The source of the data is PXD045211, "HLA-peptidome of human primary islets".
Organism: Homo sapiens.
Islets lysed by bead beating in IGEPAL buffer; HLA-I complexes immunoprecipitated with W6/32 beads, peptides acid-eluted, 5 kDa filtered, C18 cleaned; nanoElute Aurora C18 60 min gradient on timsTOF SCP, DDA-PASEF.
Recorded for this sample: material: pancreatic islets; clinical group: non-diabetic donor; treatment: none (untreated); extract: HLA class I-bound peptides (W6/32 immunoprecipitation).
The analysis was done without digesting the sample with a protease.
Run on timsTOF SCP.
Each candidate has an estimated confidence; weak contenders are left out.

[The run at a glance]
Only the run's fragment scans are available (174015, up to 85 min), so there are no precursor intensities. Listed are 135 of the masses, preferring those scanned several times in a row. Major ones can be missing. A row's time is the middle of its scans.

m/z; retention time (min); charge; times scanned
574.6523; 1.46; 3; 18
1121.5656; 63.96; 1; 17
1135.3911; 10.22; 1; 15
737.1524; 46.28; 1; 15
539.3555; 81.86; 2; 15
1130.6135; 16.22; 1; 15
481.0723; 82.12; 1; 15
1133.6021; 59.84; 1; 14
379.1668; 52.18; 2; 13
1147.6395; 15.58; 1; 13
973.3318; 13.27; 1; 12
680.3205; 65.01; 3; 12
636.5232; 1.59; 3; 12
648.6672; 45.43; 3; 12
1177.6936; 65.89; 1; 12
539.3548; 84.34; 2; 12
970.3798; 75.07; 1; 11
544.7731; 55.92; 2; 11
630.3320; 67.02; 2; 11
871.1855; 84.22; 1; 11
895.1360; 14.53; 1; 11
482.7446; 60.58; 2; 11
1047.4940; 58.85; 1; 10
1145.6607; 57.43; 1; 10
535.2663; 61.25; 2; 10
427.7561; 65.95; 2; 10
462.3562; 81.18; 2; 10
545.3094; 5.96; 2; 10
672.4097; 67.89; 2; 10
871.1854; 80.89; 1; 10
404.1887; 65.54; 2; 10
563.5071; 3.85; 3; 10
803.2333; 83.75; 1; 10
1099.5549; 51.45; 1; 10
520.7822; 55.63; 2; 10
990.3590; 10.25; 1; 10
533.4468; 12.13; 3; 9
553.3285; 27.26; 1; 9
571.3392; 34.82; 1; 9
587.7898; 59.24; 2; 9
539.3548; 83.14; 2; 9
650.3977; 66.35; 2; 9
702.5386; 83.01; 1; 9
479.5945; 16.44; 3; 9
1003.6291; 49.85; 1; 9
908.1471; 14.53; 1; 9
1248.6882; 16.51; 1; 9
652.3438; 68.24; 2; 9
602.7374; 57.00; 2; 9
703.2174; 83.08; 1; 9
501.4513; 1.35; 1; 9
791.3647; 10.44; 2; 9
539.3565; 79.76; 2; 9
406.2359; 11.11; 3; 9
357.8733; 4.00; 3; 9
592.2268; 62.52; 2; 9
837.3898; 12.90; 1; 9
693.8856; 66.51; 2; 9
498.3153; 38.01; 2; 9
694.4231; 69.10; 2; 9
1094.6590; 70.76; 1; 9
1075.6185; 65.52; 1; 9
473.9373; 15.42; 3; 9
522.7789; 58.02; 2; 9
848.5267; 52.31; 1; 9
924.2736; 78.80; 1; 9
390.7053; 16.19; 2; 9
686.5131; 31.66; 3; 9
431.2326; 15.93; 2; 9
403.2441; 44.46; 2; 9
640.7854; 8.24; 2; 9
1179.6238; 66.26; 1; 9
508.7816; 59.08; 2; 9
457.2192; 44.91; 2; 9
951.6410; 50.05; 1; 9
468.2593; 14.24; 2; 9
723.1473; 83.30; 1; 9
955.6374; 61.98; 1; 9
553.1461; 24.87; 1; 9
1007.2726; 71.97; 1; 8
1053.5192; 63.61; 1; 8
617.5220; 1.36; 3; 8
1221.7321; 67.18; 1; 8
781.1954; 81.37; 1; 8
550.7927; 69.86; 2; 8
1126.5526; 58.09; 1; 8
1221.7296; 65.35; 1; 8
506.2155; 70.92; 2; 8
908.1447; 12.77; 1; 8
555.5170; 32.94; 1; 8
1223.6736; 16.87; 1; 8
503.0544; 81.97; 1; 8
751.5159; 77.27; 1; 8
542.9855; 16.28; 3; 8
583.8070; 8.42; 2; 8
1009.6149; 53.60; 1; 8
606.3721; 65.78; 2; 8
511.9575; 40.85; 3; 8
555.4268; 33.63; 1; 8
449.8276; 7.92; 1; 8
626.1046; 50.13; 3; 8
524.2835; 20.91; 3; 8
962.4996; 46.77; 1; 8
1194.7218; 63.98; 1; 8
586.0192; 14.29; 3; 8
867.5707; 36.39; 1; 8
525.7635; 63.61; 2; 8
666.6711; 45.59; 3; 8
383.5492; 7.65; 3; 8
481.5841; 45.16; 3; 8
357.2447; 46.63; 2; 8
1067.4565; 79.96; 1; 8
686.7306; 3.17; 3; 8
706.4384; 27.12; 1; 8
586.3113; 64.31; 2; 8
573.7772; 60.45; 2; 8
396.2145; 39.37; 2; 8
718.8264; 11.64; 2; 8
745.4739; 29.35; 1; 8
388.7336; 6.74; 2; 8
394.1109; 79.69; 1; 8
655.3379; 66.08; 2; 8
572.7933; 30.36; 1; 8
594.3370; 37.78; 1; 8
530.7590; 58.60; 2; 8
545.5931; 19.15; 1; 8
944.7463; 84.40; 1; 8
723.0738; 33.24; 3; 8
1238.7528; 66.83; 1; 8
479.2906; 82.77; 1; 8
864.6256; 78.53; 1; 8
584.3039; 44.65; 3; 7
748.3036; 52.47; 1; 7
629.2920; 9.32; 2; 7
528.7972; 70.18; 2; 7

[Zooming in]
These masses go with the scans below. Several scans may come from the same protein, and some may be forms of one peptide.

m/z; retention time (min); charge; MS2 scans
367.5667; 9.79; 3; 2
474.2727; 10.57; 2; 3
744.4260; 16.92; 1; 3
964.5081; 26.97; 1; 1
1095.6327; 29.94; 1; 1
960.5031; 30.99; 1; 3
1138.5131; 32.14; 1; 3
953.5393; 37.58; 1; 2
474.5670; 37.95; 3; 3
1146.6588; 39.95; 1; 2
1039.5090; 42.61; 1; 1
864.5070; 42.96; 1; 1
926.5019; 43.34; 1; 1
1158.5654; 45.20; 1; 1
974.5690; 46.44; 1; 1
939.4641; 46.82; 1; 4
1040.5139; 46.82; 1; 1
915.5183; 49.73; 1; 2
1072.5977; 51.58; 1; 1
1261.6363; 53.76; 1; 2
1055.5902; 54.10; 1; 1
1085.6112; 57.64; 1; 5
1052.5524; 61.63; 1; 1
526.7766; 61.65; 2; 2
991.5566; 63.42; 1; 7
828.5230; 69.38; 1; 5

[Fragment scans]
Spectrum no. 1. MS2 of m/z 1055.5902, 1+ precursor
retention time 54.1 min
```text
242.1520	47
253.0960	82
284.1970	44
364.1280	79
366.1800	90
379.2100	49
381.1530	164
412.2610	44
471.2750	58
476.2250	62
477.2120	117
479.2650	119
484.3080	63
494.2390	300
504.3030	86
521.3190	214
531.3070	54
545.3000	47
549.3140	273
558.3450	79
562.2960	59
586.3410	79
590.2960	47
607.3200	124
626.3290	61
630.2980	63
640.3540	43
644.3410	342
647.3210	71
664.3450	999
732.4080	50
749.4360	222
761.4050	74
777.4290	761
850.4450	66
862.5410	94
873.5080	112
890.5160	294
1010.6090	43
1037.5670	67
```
Best hit: GIIQHDLIF, 0.99
Protein: Hypoxia-inducible factor 1-alpha (HIF1A, Q16665)
Labelled peaks: int(IQ) = 242.1520; int(HD) = 253.0960; b3 = 284.1970; int(HDL) = 366.1800; int(IQH) = 379.2100; int(QHD) = 381.1530; b4 = 412.2610; int(HDLI) = 479.2650; int(IQHD) = 494.2390; a5 = 521.3190; b5-H2O = 531.3070; b5 = 549.3140; y5-H2O = 626.3290; y5 = 644.3410; b6-NH3 = 647.3210; b6 = 664.3450; a7 = 749.4360; b7 = 777.4290; b8 = 890.5160; parent-H2O = 1037.5670

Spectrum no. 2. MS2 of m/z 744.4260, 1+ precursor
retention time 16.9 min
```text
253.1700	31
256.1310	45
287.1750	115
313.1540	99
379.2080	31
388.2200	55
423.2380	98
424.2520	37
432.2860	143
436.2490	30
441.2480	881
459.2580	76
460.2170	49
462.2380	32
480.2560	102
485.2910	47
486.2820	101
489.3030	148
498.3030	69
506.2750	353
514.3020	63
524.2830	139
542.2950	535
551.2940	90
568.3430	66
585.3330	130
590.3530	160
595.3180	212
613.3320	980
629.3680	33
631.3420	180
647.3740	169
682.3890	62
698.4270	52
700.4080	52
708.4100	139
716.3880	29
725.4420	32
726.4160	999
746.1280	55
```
Best hit: PGTGKTAI, 0.65; else PGTGKTAL, 0.35
Protein: RuvB-like 2 (RUVBL2, Q9Y230) (or a close relative)
Labelled peaks (top candidate): b3 = 256.1310; int(TGK) = 287.1750; b4 = 313.1540; int(TGKT) = 388.2200; b5-H2O = 423.2380; y4 = 432.2860; b5 = 441.2480; y5 = 489.3030; a6 = 514.3020; b6-H2O = 524.2830; b6 = 542.2950; a7 = 585.3330; y6 = 590.3530; b7-H2O = 595.3180; b7 = 613.3320; y7-H2O = 629.3680; y7 = 647.3740; parent-H2O = 726.4160

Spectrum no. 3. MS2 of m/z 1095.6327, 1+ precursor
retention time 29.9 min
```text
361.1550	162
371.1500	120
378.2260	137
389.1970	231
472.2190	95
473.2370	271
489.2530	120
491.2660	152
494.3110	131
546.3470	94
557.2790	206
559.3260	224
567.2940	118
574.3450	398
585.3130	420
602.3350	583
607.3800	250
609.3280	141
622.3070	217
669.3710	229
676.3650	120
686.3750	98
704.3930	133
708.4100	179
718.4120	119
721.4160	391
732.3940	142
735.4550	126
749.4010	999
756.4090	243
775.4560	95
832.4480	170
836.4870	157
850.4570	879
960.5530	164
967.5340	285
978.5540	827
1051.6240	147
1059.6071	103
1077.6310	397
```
Best hit: KMTQLFTKV, 0.99
Protein: Hypoxia-inducible factor 1-alpha (HIF1A, Q16665)
Labelled peaks: int(MTQ) = 361.1550; b4-NH3 = 472.2190; b4 = 489.2530; y4 = 494.3110; a5 = 574.3450; b5-NH3 = 585.3130; b5 = 602.3350; y5 = 607.3800; y6-NH3 = 718.4120; a6 = 721.4160; b6-NH3 = 732.3940; y6 = 735.4550; b6 = 749.4010; b7-H2O = 832.4480; y7 = 836.4870; b7 = 850.4570; b8-H2O = 960.5530; y8 = 967.5340; b8 = 978.5540; parent-H2O = 1077.6310

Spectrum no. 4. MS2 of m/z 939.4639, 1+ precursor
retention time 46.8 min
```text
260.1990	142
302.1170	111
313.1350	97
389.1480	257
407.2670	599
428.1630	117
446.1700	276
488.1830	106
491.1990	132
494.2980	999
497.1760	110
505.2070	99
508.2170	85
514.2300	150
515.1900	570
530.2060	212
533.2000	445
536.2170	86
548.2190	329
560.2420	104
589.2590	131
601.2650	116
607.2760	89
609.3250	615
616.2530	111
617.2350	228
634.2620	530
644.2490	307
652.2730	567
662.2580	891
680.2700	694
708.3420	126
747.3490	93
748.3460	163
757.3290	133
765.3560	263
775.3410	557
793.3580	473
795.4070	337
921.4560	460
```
Best hit: GSWDSFLK, 0.99
Protein: Guanine nucleotide-binding protein G(I)/G(S)/G(T) subunit beta-2 (GNB2, P62879) (or a close relative)
Labelled peaks: y2 = 260.1990; int(WD) = 302.1170; int(SWD) = 389.1480; y3 = 407.2670; b4-H2O = 428.1630; b4 = 446.1700; y4 = 494.2980; a5 = 505.2070; b5-H2O = 515.1900; b5 = 533.2000; int(WDSF) = 536.2170; y5 = 609.3250; a6 = 652.2730; b6-H2O = 662.2580; b6 = 680.2700; a7 = 765.3560; b7-H2O = 775.3410; b7 = 793.3580; y6 = 795.4070; parent-H2O = 921.4560

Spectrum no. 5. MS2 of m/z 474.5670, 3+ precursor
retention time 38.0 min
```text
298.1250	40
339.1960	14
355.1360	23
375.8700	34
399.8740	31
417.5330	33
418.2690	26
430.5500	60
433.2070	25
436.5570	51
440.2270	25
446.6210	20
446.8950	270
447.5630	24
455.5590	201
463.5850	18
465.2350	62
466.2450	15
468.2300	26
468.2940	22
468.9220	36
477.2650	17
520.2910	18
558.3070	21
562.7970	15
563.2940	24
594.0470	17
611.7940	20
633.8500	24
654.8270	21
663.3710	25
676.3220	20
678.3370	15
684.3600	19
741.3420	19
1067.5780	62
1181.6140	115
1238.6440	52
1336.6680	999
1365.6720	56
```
Best hit: no confident match

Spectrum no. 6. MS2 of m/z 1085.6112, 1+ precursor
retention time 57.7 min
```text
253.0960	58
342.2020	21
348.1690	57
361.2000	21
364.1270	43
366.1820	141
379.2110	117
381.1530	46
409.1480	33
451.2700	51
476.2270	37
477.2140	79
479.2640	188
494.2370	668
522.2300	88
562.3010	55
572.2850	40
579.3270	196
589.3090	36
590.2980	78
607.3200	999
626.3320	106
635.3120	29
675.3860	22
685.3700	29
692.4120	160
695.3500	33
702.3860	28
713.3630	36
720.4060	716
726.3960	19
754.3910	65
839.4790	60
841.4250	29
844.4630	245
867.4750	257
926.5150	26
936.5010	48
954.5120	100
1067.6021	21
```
Best hit: IQHDLIFSL, 0.99
Protein: Hypoxia-inducible factor 1-alpha (HIF1A, Q16665)
Labelled peaks: int(HD) = 253.0960; int(DLI) = 342.2020; int(HDL) = 366.1820; b3 = 379.2110; int(QHD) = 381.1530; b4-H2O = 476.2270; b4-NH3 = 477.2140; int(HDLI) = 479.2640; b4 = 494.2370; a5 = 579.3270; b5-H2O = 589.3090; b5-NH3 = 590.2980; b5 = 607.3200; a6 = 692.4120; b6-H2O = 702.3860; b6 = 720.4060; a7 = 839.4790; y7 = 844.4630; b7 = 867.4750; a8 = 926.5150; b8-H2O = 936.5010; b8 = 954.5120; parent-H2O = 1067.6021

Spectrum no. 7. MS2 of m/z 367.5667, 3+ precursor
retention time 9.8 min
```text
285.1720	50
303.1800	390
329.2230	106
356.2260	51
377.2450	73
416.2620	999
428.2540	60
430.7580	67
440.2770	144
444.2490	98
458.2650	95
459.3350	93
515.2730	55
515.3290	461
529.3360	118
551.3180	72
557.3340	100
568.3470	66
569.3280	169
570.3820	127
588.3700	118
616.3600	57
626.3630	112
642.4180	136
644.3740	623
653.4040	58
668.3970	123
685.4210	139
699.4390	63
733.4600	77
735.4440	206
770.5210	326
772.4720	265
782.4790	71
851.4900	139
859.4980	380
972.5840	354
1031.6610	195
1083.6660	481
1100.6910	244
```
Best hit: KISKEVLAGR, 0.99
Protein: Heterogeneous nuclear ribonucleoprotein U (HNRNPU, Q00839)
Labelled peaks: b5-NH3++ = 285.1720; y3 = 303.1800; b3 = 329.2230; y4 = 416.2620; int(SKEV) = 444.2490; int(ISKE) = 458.2650; y5 = 515.3290; b5-H2O = 568.3470; b5-NH3 = 569.3280; y6-H2O = 626.3630; y6 = 644.3740; b6-NH3 = 668.3970; b6 = 685.4210; y7 = 772.4720; y8 = 859.4980; y9 = 972.5840; parent = 1100.6910

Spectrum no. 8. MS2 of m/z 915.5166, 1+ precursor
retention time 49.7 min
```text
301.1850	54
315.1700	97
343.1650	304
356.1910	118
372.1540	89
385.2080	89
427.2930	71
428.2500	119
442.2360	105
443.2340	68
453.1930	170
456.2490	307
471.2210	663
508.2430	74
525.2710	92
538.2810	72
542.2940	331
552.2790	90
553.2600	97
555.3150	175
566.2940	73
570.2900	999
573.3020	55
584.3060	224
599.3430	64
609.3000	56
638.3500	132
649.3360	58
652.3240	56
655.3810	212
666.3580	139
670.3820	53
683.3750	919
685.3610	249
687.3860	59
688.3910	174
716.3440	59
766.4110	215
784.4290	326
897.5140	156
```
Best hit: DLNQVITI, 0.50; else VQAGDVITI, 0.40
Labelled peaks (top candidate): a3 = 315.1700; b3 = 343.1650; int(LNQ) = 356.1910; y4-H2O = 427.2930; b4 = 471.2210; a5 = 542.2940; b5-H2O = 552.2790; b5-NH3 = 553.2600; b5 = 570.2900; a6 = 655.3810; b6-NH3 = 666.3580; y6-NH3 = 670.3820; b6 = 683.3750; b7-H2O = 766.4110; b7 = 784.4290; parent-H2O = 897.5140

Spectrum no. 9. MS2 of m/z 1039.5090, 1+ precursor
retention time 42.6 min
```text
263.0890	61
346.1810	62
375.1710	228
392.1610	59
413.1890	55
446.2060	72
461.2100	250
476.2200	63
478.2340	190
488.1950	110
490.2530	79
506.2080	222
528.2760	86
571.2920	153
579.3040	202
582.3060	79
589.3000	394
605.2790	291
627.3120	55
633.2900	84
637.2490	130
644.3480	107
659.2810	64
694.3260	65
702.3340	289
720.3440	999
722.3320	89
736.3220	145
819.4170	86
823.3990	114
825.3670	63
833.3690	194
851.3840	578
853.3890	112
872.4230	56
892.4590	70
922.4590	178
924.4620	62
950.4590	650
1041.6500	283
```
Best hit: TIMDKMMVA, 0.99
Protein: Heterogeneous nuclear ribonucleoprotein U (HNRNPU, Q00839)
Labelled peaks: int(MM) = 263.0890; b3 = 346.1810; int(MDK) = 375.1710; b4 = 461.2100; int(KMMV) = 490.2530; int(MDKM) = 506.2080; b5-H2O = 571.2920; y5 = 579.3040; b5 = 589.3000; y6 = 694.3260; b6-H2O = 702.3340; b6 = 720.3440; a7 = 823.3990; y7 = 825.3670; b7-H2O = 833.3690; b7 = 851.3840; a8 = 922.4590; b8 = 950.4590

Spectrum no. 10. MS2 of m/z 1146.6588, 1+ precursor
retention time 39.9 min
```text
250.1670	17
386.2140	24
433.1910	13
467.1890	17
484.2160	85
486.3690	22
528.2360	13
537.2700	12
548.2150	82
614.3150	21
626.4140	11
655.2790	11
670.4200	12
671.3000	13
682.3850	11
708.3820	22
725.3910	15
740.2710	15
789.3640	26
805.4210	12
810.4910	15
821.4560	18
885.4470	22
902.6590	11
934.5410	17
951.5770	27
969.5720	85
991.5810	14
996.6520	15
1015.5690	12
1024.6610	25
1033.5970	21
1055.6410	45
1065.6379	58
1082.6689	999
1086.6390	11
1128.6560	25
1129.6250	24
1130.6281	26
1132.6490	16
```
Best hit: RM(+15.99)EDIKILI, 0.90
Protein: Hypoxia-inducible factor 1-alpha (HIF1A, Q16665)
Labelled peaks: b3 = 433.1910; b4-CH4SO = 484.2160; y4 = 486.3690; b4 = 548.2150; b6-CH4SO = 725.3910; b7-NH3 = 885.4470; b8-CH4SO = 951.5770; b8 = 1015.5690; parent-CH4SO = 1082.6689; parent-H2O = 1128.6560; parent-NH3 = 1129.6250; parent-NH3 isotope = 1130.6281

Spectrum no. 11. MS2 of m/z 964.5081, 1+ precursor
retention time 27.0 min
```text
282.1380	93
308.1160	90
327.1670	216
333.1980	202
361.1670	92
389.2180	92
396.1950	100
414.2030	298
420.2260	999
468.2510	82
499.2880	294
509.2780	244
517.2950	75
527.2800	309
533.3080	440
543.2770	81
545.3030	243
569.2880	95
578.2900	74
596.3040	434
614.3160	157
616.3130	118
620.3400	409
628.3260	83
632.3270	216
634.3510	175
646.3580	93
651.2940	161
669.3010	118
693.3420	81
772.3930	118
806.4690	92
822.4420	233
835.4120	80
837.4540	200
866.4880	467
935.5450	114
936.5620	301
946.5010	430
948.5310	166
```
Best hit: AATTSLSWK, 0.99
Protein: Hypoxia-inducible factor 1-alpha (HIF1A, Q16665)
Labelled peaks: b4-H2O = 327.1670; y2 = 333.1980; b5-H2O = 414.2030; y3 = 420.2260; a6 = 517.2950; b6-H2O = 527.2800; y4 = 533.3080; b6 = 545.3030; b7-H2O = 614.3160; y5 = 620.3400; b7 = 632.3270; y7 = 822.4420; parent-H2O = 946.5010

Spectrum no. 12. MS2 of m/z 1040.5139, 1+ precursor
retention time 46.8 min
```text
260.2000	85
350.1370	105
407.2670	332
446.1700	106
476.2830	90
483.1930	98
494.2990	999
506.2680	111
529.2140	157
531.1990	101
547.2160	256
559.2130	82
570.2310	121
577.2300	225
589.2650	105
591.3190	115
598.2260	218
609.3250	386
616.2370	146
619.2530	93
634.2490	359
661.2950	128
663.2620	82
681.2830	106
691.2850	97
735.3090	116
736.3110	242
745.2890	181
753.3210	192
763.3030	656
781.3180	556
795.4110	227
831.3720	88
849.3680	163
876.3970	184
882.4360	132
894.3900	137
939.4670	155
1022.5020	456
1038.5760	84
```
Compared with scan 4, this peptide measures about 101.05 Da heavier. Shared peaks include that scan's y2, y3, y4, y5 and y6. Shifted by that mass: scan 4's b4 to 547.2160 (b5 here), b5 to 634.2490 (b6 here), b6 to 781.3180 (b7 here), b7 to 894.3900 (b8 here).
Best hit: TGSWDSFLK, 0.99
Protein: Guanine nucleotide-binding protein G(I)/G(S)/G(T) subunit beta-2 (GNB2, P62879) (or a close relative)
Labelled peaks: y2 = 260.2000; int(DSF) = 350.1370; y3 = 407.2670; int(GSWD) = 446.1700; y4-H2O = 476.2830; y4 = 494.2990; b5-H2O = 529.2140; b5 = 547.2160; y5-H2O = 591.3190; y5 = 609.3250; b6-H2O = 616.2370; b6 = 634.2490; a7 = 753.3210; b7-H2O = 763.3030; b7 = 781.3180; y6 = 795.4110; b8-H2O = 876.3970; y7 = 882.4360; b8 = 894.3900; y8 = 939.4670; parent-H2O = 1022.5020

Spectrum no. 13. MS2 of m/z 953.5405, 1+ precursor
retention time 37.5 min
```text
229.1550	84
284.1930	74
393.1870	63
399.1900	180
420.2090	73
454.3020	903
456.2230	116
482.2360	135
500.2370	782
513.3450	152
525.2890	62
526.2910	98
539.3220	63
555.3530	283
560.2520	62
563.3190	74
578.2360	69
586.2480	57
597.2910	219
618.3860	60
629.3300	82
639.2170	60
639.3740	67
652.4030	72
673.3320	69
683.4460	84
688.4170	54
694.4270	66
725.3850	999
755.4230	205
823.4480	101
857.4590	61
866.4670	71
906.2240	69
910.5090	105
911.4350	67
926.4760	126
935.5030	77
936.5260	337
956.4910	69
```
Best hit: PTAETPKPL, 0.98
Protein: Hypoxia-inducible factor 1-alpha (HIF1A, Q16665)
Labelled peaks: y2 = 229.1550; b4 = 399.1900; y4 = 454.3020; b5 = 500.2370; y5 = 555.3530; b6 = 597.2910; b7 = 725.3850; y7 = 755.4230

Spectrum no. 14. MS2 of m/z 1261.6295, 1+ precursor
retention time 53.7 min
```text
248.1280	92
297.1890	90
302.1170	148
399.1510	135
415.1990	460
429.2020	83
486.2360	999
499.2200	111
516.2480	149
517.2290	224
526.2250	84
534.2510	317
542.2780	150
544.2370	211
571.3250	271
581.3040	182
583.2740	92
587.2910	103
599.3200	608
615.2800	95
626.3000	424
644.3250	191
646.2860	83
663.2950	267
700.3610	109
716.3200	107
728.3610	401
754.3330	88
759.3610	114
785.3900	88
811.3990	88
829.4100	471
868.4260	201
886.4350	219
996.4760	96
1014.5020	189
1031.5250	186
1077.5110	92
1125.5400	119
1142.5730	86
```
Best hit: ALWDIETGQQT, 0.99
Protein: Guanine nucleotide-binding protein G(I)/G(S)/G(T) subunit beta-2 (GNB2, P62879) (or a close relative)
Labelled peaks: y2 = 248.1280; int(WD) = 302.1170; y4-H2O = 415.1990; b4 = 486.2360; y5-H2O = 516.2480; y5-NH3 = 517.2290; y5 = 534.2510; int(WDIE) = 544.2370; a5 = 571.3250; b5-H2O = 581.3040; b5 = 599.3200; y6 = 663.2950; a6 = 700.3610; b6 = 728.3610; y7-NH3 = 759.3610; b7-H2O = 811.3990; b7 = 829.4100; b8-H2O = 868.4260; b8 = 886.4350; b9-H2O = 996.4760; b9 = 1014.5020; b10-NH3 = 1125.5400; b10 = 1142.5730

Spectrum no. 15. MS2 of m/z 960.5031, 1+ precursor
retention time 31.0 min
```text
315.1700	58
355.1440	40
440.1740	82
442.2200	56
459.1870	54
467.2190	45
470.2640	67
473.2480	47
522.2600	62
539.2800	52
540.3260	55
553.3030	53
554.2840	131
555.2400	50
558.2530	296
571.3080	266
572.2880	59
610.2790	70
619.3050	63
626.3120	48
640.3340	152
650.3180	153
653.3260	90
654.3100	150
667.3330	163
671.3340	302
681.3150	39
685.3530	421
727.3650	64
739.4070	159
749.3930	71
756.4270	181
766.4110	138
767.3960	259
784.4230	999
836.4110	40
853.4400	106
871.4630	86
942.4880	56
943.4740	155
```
Best hit: ILDQTNVSA, 0.99
Protein: Heterogeneous nuclear ribonucleoprotein U (HNRNPU, Q00839)
Labelled peaks: int(TNV) = 315.1700; int(DQTN) = 459.1870; b4 = 470.2640; b5-H2O = 553.3030; b5-NH3 = 554.2840; b5 = 571.3080; y6 = 619.3050; b6-H2O = 667.3330; b6 = 685.3530; a7 = 756.4270; b7-H2O = 766.4110; b7-NH3 = 767.3960; b7 = 784.4230; b8-H2O = 853.4400; b8 = 871.4630; parent-H2O = 942.4880; parent-NH3 = 943.4740

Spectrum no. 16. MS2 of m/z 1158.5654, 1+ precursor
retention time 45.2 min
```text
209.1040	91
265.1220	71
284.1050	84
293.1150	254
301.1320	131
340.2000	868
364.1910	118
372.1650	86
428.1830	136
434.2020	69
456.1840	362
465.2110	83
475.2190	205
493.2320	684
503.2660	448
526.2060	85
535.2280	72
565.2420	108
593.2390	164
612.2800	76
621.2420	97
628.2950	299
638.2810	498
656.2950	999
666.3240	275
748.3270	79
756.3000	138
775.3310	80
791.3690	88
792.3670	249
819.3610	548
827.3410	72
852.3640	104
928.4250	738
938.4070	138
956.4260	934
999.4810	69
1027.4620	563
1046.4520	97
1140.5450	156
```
Best hit: SIYEYYHAL, 0.99
Protein: Hypoxia-inducible factor 1-alpha (HIF1A, Q16665)
Labelled peaks: int(HA) = 209.1040; int(YE-CO) = 265.1220; int(YE) = 293.1150; int(YH) = 301.1320; y3 = 340.2000; b3 = 364.1910; int(YHA) = 372.1650; int(YEY) = 456.1840; b4-H2O = 475.2190; b4 = 493.2320; y4 = 503.2660; int(YYHA) = 535.2280; int(EYYH) = 593.2390; a5 = 628.2950; b5-H2O = 638.2810; b5 = 656.2950; y5 = 666.3240; a6 = 791.3690; b6 = 819.3610; a7 = 928.4250; b7-H2O = 938.4070; b7 = 956.4260; b8 = 1027.4620; parent-H2O = 1140.5450

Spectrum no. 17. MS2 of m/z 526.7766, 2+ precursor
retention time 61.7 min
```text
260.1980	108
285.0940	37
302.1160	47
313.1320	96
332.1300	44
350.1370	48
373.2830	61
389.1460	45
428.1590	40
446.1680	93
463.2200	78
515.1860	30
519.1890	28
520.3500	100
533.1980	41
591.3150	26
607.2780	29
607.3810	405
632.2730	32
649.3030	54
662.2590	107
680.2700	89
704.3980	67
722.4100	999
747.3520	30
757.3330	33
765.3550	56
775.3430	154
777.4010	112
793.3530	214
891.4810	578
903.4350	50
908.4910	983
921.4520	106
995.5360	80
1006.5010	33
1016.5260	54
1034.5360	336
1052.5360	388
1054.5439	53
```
Compared with scan 4, the neutral mass is about 113.08 Da heavier. Shared peaks include that scan's b4, b5, b6 and b7. Shifted by that mass: scan 4's y2 to 373.2830 (y3 here), y3 to 520.3500 (y4 here), y4 to 607.3810 (y5 here), y5 to 722.4100 (y6 here), y6 to 908.4910 (y7 here).
Best hit: GSWDSFLKI, 0.99
Protein: Guanine nucleotide-binding protein G(I)/G(S)/G(T) subunit beta-2 (GNB2, P62879) (or a close relative)
Labelled peaks: y2 = 260.1980; int(WD) = 302.1160; b3-H2O = 313.1320; int(DSF-H2O) = 332.1300; int(DSF) = 350.1370; y3 = 373.2830; int(SWD) = 389.1460; b4-H2O = 428.1590; b4 = 446.1680; int(DSFL) = 463.2200; b5-H2O = 515.1860; y4 = 520.3500; b5 = 533.1980; y5 = 607.3810; b6-H2O = 662.2590; b6 = 680.2700; y6-H2O = 704.3980; y6 = 722.4100; a7 = 765.3550; b7-H2O = 775.3430; b7 = 793.3530; b8-H2O = 903.4350; y7 = 908.4910; b8 = 921.4520; parent = 1052.5360

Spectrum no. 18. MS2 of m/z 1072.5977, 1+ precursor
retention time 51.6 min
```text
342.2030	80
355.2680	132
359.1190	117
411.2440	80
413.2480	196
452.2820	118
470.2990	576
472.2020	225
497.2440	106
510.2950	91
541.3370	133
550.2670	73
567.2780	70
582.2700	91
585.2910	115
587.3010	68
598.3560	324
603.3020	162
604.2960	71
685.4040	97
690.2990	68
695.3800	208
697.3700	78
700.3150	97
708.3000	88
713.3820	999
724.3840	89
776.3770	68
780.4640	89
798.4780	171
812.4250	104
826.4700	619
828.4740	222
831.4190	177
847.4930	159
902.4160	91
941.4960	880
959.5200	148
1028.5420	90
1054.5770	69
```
Best hit: KLLDAGDLDI, 0.99
Protein: Hypoxia-inducible factor 1-alpha (HIF1A, Q16665)
Labelled peaks: y3-H2O = 342.2030; b3 = 355.2680; int(DAGD) = 359.1190; b4 = 470.2990; b5 = 541.3370; y6-H2O = 585.2910; b6 = 598.3560; y6 = 603.3020; y6 isotope = 604.2960; b7-H2O = 695.3800; y7-H2O = 700.3150; b7 = 713.3820; a8 = 798.4780; b8 = 826.4700; y8 = 831.4190; b9 = 941.4960; parent-H2O = 1054.5770

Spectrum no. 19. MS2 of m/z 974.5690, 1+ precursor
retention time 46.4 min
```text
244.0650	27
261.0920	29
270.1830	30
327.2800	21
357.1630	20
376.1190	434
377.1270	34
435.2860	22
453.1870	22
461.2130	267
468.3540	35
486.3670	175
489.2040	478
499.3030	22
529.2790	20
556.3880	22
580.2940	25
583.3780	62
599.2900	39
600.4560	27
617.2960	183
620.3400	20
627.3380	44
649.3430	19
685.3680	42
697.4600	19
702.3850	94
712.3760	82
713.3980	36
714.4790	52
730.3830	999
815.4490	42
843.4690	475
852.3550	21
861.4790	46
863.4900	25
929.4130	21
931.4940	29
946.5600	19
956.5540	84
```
Compared with scan 10, the neutral mass is about 172.09 Da lighter. Recurring here: scan 10's y4. Moved by the same mass: that scan's b4 to 376.1190 (b3 here), b8 to 843.4690 (b7 here).
Best hit: MEDIKILI, 0.95
Protein: Hypoxia-inducible factor 1-alpha (HIF1A, Q16665)
Labelled peaks: b2 = 261.0920; b3 = 376.1190; b3 isotope = 377.1270; a4 = 461.2130; y4-H2O = 468.3540; y4 = 486.3670; b4 = 489.2040; b5-H2O = 599.2900; b5 = 617.2960; a6 = 702.3850; b6-H2O = 712.3760; y6 = 714.4790; b6 = 730.3830; b7 = 843.4690; parent-H2O = 956.5540

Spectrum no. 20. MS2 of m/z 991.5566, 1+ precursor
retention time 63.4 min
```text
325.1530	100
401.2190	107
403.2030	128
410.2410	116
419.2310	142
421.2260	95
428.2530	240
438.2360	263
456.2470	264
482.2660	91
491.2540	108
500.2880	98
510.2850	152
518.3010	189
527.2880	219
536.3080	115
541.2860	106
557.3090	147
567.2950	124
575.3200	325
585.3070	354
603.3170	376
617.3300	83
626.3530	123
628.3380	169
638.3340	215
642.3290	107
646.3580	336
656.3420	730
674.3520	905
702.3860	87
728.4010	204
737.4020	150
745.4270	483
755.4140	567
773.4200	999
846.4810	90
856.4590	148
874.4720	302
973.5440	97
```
Best hit: GPTSLFAVTV, 0.99
Protein: Heterogeneous nuclear ribonucleoprotein U (HNRNPU, Q00839)
Labelled peaks: int(SLFA) = 419.2310; a5 = 428.2530; b5-H2O = 438.2360; b5 = 456.2470; y5-H2O = 518.3010; y5 = 536.3080; a6 = 575.3200; b6-H2O = 585.3070; b6 = 603.3170; int(PTSLFA) = 617.3300; a7 = 646.3580; b7-H2O = 656.3420; b7 = 674.3520; a8 = 745.4270; b8-H2O = 755.4140; b8 = 773.4200; a9 = 846.4810; b9-H2O = 856.4590; b9 = 874.4720; parent-H2O = 973.5440

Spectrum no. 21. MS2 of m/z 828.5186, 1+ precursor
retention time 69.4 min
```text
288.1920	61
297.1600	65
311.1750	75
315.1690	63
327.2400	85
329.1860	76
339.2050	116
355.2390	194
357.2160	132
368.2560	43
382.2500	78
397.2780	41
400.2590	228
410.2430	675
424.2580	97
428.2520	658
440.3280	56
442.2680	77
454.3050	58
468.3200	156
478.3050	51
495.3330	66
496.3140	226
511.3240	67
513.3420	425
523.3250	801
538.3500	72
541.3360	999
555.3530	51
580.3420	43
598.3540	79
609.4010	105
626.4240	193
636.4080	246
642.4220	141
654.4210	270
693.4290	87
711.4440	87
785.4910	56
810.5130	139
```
Best hit: SVLGALIGV, 0.95
Protein: Mitochondrial potassium channel (CCDC51, Q96ER9)
Labelled peaks: y3 = 288.1920; b4-H2O = 339.2050; int(LGAL) = 355.2390; b4 = 357.2160; a5 = 400.2590; b5-H2O = 410.2430; b5 = 428.2520; a6 = 513.3420; b6-H2O = 523.3250; b6 = 541.3360; a7 = 626.4240; b7-H2O = 636.4080; y7 = 642.4220; b7 = 654.4210; b8-H2O = 693.4290; b8 = 711.4440; parent-H2O = 810.5130

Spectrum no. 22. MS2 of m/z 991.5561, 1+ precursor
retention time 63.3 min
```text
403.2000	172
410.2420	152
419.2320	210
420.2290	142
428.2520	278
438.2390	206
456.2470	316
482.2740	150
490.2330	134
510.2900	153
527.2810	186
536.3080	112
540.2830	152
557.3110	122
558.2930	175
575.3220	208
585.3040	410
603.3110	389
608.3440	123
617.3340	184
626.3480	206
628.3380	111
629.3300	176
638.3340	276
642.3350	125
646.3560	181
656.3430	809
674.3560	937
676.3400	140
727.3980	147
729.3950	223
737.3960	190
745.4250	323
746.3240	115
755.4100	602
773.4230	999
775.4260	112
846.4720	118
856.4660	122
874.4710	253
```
The same precursor as scan 20 and at about the same time. Recurring here: that scan's b5, b6, b7, b8, b9 and y5.
Best hit: GPTSLFAVTV, 0.99
Protein: Heterogeneous nuclear ribonucleoprotein U (HNRNPU, Q00839)
Labelled peaks: int(SLFA) = 419.2320; a5 = 428.2520; b5-H2O = 438.2390; b5 = 456.2470; y5 = 536.3080; a6 = 575.3220; b6-H2O = 585.3040; b6 = 603.3110; int(PTSLFA) = 617.3340; a7 = 646.3560; b7-H2O = 656.3430; b7 = 674.3560; a8 = 745.4250; b8-H2O = 755.4100; b8 = 773.4230; a9 = 846.4720; b9-H2O = 856.4660; b9 = 874.4710

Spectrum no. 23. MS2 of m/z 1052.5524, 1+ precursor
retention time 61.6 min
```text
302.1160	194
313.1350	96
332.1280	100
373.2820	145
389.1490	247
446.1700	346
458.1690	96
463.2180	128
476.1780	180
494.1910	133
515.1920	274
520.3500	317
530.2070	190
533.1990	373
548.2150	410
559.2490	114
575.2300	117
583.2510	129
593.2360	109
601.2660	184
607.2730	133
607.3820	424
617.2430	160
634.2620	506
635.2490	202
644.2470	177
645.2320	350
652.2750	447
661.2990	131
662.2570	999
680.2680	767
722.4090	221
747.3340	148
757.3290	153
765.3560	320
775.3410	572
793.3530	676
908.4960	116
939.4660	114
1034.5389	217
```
Same neutral mass as scan 17, in a different charge state and at about the same time. Recurring here: that scan's b5, b6, b7, y3, y4, y5, y6 and y7.
Best hit: GSWDSFLKI, 0.99
Protein: Guanine nucleotide-binding protein G(I)/G(S)/G(T) subunit beta-2 (GNB2, P62879) (or a close relative)
Labelled peaks: int(WD) = 302.1160; y3 = 373.2820; int(SWD) = 389.1490; b4 = 446.1700; int(DSFL) = 463.2180; int(SWDS) = 476.1780; b5-H2O = 515.1920; y4 = 520.3500; b5 = 533.1990; y5 = 607.3820; a6 = 652.2750; b6-H2O = 662.2570; b6 = 680.2680; y6 = 722.4090; a7 = 765.3560; b7-H2O = 775.3410; b7 = 793.3530; y7 = 908.4960; parent-H2O = 1034.5389

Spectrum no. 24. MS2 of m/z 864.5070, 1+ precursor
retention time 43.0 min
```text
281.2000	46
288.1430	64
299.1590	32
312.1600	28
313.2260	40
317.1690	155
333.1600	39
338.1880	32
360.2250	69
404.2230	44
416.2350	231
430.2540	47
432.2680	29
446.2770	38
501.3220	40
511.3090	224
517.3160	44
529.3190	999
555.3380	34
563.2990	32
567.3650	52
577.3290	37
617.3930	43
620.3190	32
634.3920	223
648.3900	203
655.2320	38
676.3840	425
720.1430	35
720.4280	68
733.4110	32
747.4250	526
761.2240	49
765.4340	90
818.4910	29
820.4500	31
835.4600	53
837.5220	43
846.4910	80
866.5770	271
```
Best hit: VMGKIFAV, 0.98
Protein: Kelch-like protein 8 (KLHL8, Q9P2G9)
Labelled peaks: b3 = 288.1430; int(MGK) = 317.1690; b4 = 416.2350; int(MGKI) = 430.2540; int(GKIF) = 446.2770; a5 = 501.3220; b5-H2O = 511.3090; b5 = 529.3190; y6 = 634.3920; a6 = 648.3900; b6 = 676.3840; b7 = 747.4250; y7 = 765.4340; parent-H2O = 846.4910

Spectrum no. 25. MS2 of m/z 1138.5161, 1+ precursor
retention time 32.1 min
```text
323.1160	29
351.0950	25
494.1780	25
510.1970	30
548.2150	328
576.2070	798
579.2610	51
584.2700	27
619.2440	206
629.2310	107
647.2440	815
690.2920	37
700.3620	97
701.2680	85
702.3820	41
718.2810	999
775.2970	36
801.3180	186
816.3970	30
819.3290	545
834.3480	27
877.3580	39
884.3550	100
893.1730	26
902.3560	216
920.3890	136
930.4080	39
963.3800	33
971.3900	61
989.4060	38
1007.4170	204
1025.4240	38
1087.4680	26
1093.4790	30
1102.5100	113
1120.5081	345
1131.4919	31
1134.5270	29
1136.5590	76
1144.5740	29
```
Best hit: (-17.03)-QPDDHAATTSL, 0.99
Protein: Hypoxia-inducible factor 1-alpha (HIF1A, Q16665)
Labelled peaks: a5 = 548.2150; b5 = 576.2070; a6 = 619.2440; b6-H2O = 629.2310; b6 = 647.2440; a7 = 690.2920; y7 = 700.3620; b7 = 718.2810; b8-H2O = 801.3180; b8 = 819.3290; b9-H2O = 902.3560; b9 = 920.3890; y9 = 930.4080; b10-H2O = 989.4060; b10 = 1007.4170; parent-H2O = 1120.5081

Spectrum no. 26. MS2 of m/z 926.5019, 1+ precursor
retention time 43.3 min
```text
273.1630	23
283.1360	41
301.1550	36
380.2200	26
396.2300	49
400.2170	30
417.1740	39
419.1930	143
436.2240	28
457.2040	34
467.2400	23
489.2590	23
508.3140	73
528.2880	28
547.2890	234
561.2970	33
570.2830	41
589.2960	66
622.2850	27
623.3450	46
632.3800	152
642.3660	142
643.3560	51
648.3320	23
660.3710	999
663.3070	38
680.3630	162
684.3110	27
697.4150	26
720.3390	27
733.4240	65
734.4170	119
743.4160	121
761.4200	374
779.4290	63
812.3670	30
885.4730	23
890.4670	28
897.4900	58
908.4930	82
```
Best hit: FVGDKITF, 0.99
Protein: Glutathione S-transferase Mu 4 (GSTM4, Q03013)
Labelled peaks: int(GDK) = 301.1550; y3 = 380.2200; int(VGDK) = 400.2170; b4 = 419.1930; y4 = 508.3140; b5 = 547.2890; y5 = 623.3450; a6 = 632.3800; b6-H2O = 642.3660; b6 = 660.3710; y6 = 680.3630; a7 = 733.4240; b7-H2O = 743.4160; b7 = 761.4200; y7 = 779.4290; parent-H2O = 908.4930

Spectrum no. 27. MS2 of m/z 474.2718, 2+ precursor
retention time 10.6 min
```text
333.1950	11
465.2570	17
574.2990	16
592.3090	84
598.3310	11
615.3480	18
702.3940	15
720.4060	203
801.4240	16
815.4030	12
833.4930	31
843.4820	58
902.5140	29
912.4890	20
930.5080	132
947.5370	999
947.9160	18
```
Best hit: NIKSATWK, 0.95
Protein: Hypoxia-inducible factor 1-alpha (HIF1A, Q16665) (or a close relative)
Labelled peaks: y2 = 333.1950; parent-H2O++ = 465.2570; y5-H2O = 574.2990; y5 = 592.3090; b6-NH3 = 598.3310; b6 = 615.3480; y6-H2O = 702.3940; y6 = 720.4060; b7 = 801.4240; y7 = 833.4930; parent = 947.5370

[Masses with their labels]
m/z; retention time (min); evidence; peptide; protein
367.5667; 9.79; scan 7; KISKEVLAGR; HNRNPU
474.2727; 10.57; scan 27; NIKSATWK; HIF1A (or a close relative)
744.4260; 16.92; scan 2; PGTGKTAI (I or L uncertain); RUVBL2 (or a close relative)
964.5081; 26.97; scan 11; AATTSLSWK; HIF1A
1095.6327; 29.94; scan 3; KMTQLFTKV; HIF1A
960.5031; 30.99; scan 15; ILDQTNVSA; HNRNPU
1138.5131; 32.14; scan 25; (-17.03)-QPDDHAATTSL; HIF1A
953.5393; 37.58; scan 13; PTAETPKPL; HIF1A
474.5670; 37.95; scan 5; unknown; -
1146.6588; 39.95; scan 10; RM(+15.99)EDIKILI; HIF1A
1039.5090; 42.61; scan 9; TIMDKMMVA; HNRNPU
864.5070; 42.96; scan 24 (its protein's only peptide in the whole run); VMGKIFAV; KLHL8 (rests on one peptide)
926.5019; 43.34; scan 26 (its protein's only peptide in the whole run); FVGDKITF; GSTM4 (rests on one peptide)
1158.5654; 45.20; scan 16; SIYEYYHAL; HIF1A
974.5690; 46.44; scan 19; MEDIKILI; HIF1A
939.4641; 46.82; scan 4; GSWDSFLK; GNB2 (or a close relative)
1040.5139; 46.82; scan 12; TGSWDSFLK; GNB2 (or a close relative)
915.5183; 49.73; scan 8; DLNQVITI (uncertain); -
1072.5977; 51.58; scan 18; KLLDAGDLDI; HIF1A
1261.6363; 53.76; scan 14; ALWDIETGQQT; GNB2 (or a close relative)
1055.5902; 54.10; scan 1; GIIQHDLIF; HIF1A
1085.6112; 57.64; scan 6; IQHDLIFSL; HIF1A
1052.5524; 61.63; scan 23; GSWDSFLKI; GNB2 (or a close relative)
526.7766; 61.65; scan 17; GSWDSFLKI; GNB2 (or a close relative)
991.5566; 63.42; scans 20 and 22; GPTSLFAVTV; HNRNPU
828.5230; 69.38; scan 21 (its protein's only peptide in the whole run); SVLGALIGV; CCDC51 (rests on one peptide)

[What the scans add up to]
- Scans 1, 3, 6, 10, 11, 13, 16, 18, 19, 25 and 27: 11 peptides of Hypoxia-inducible factor 1-alpha (HIF1A, Q16665). These scans cover residues 71-80, 183-190, 274-282, 344-354, 370-378, 454-462, 631-639 and 740-753 of its 826 residues. 1 of the peptides could also come from a close relative.
- Scans 4, 12, 14, 17 and 23: 4 peptides of Guanine nucleotide-binding protein G(I)/G(S)/G(T) subunit beta-2 (GNB2, P62879). These scans cover residues 167-177 and 329-338 of its 340 residues. Each could also come from a close relative.
- Scans 7, 9, 15, 20 and 22: 4 peptides of Heterogeneous nuclear ribonucleoprotein U (HNRNPU, Q00839). These scans cover residues 189-198, 433-442, 532-540 and 578-586 of its 825 residues.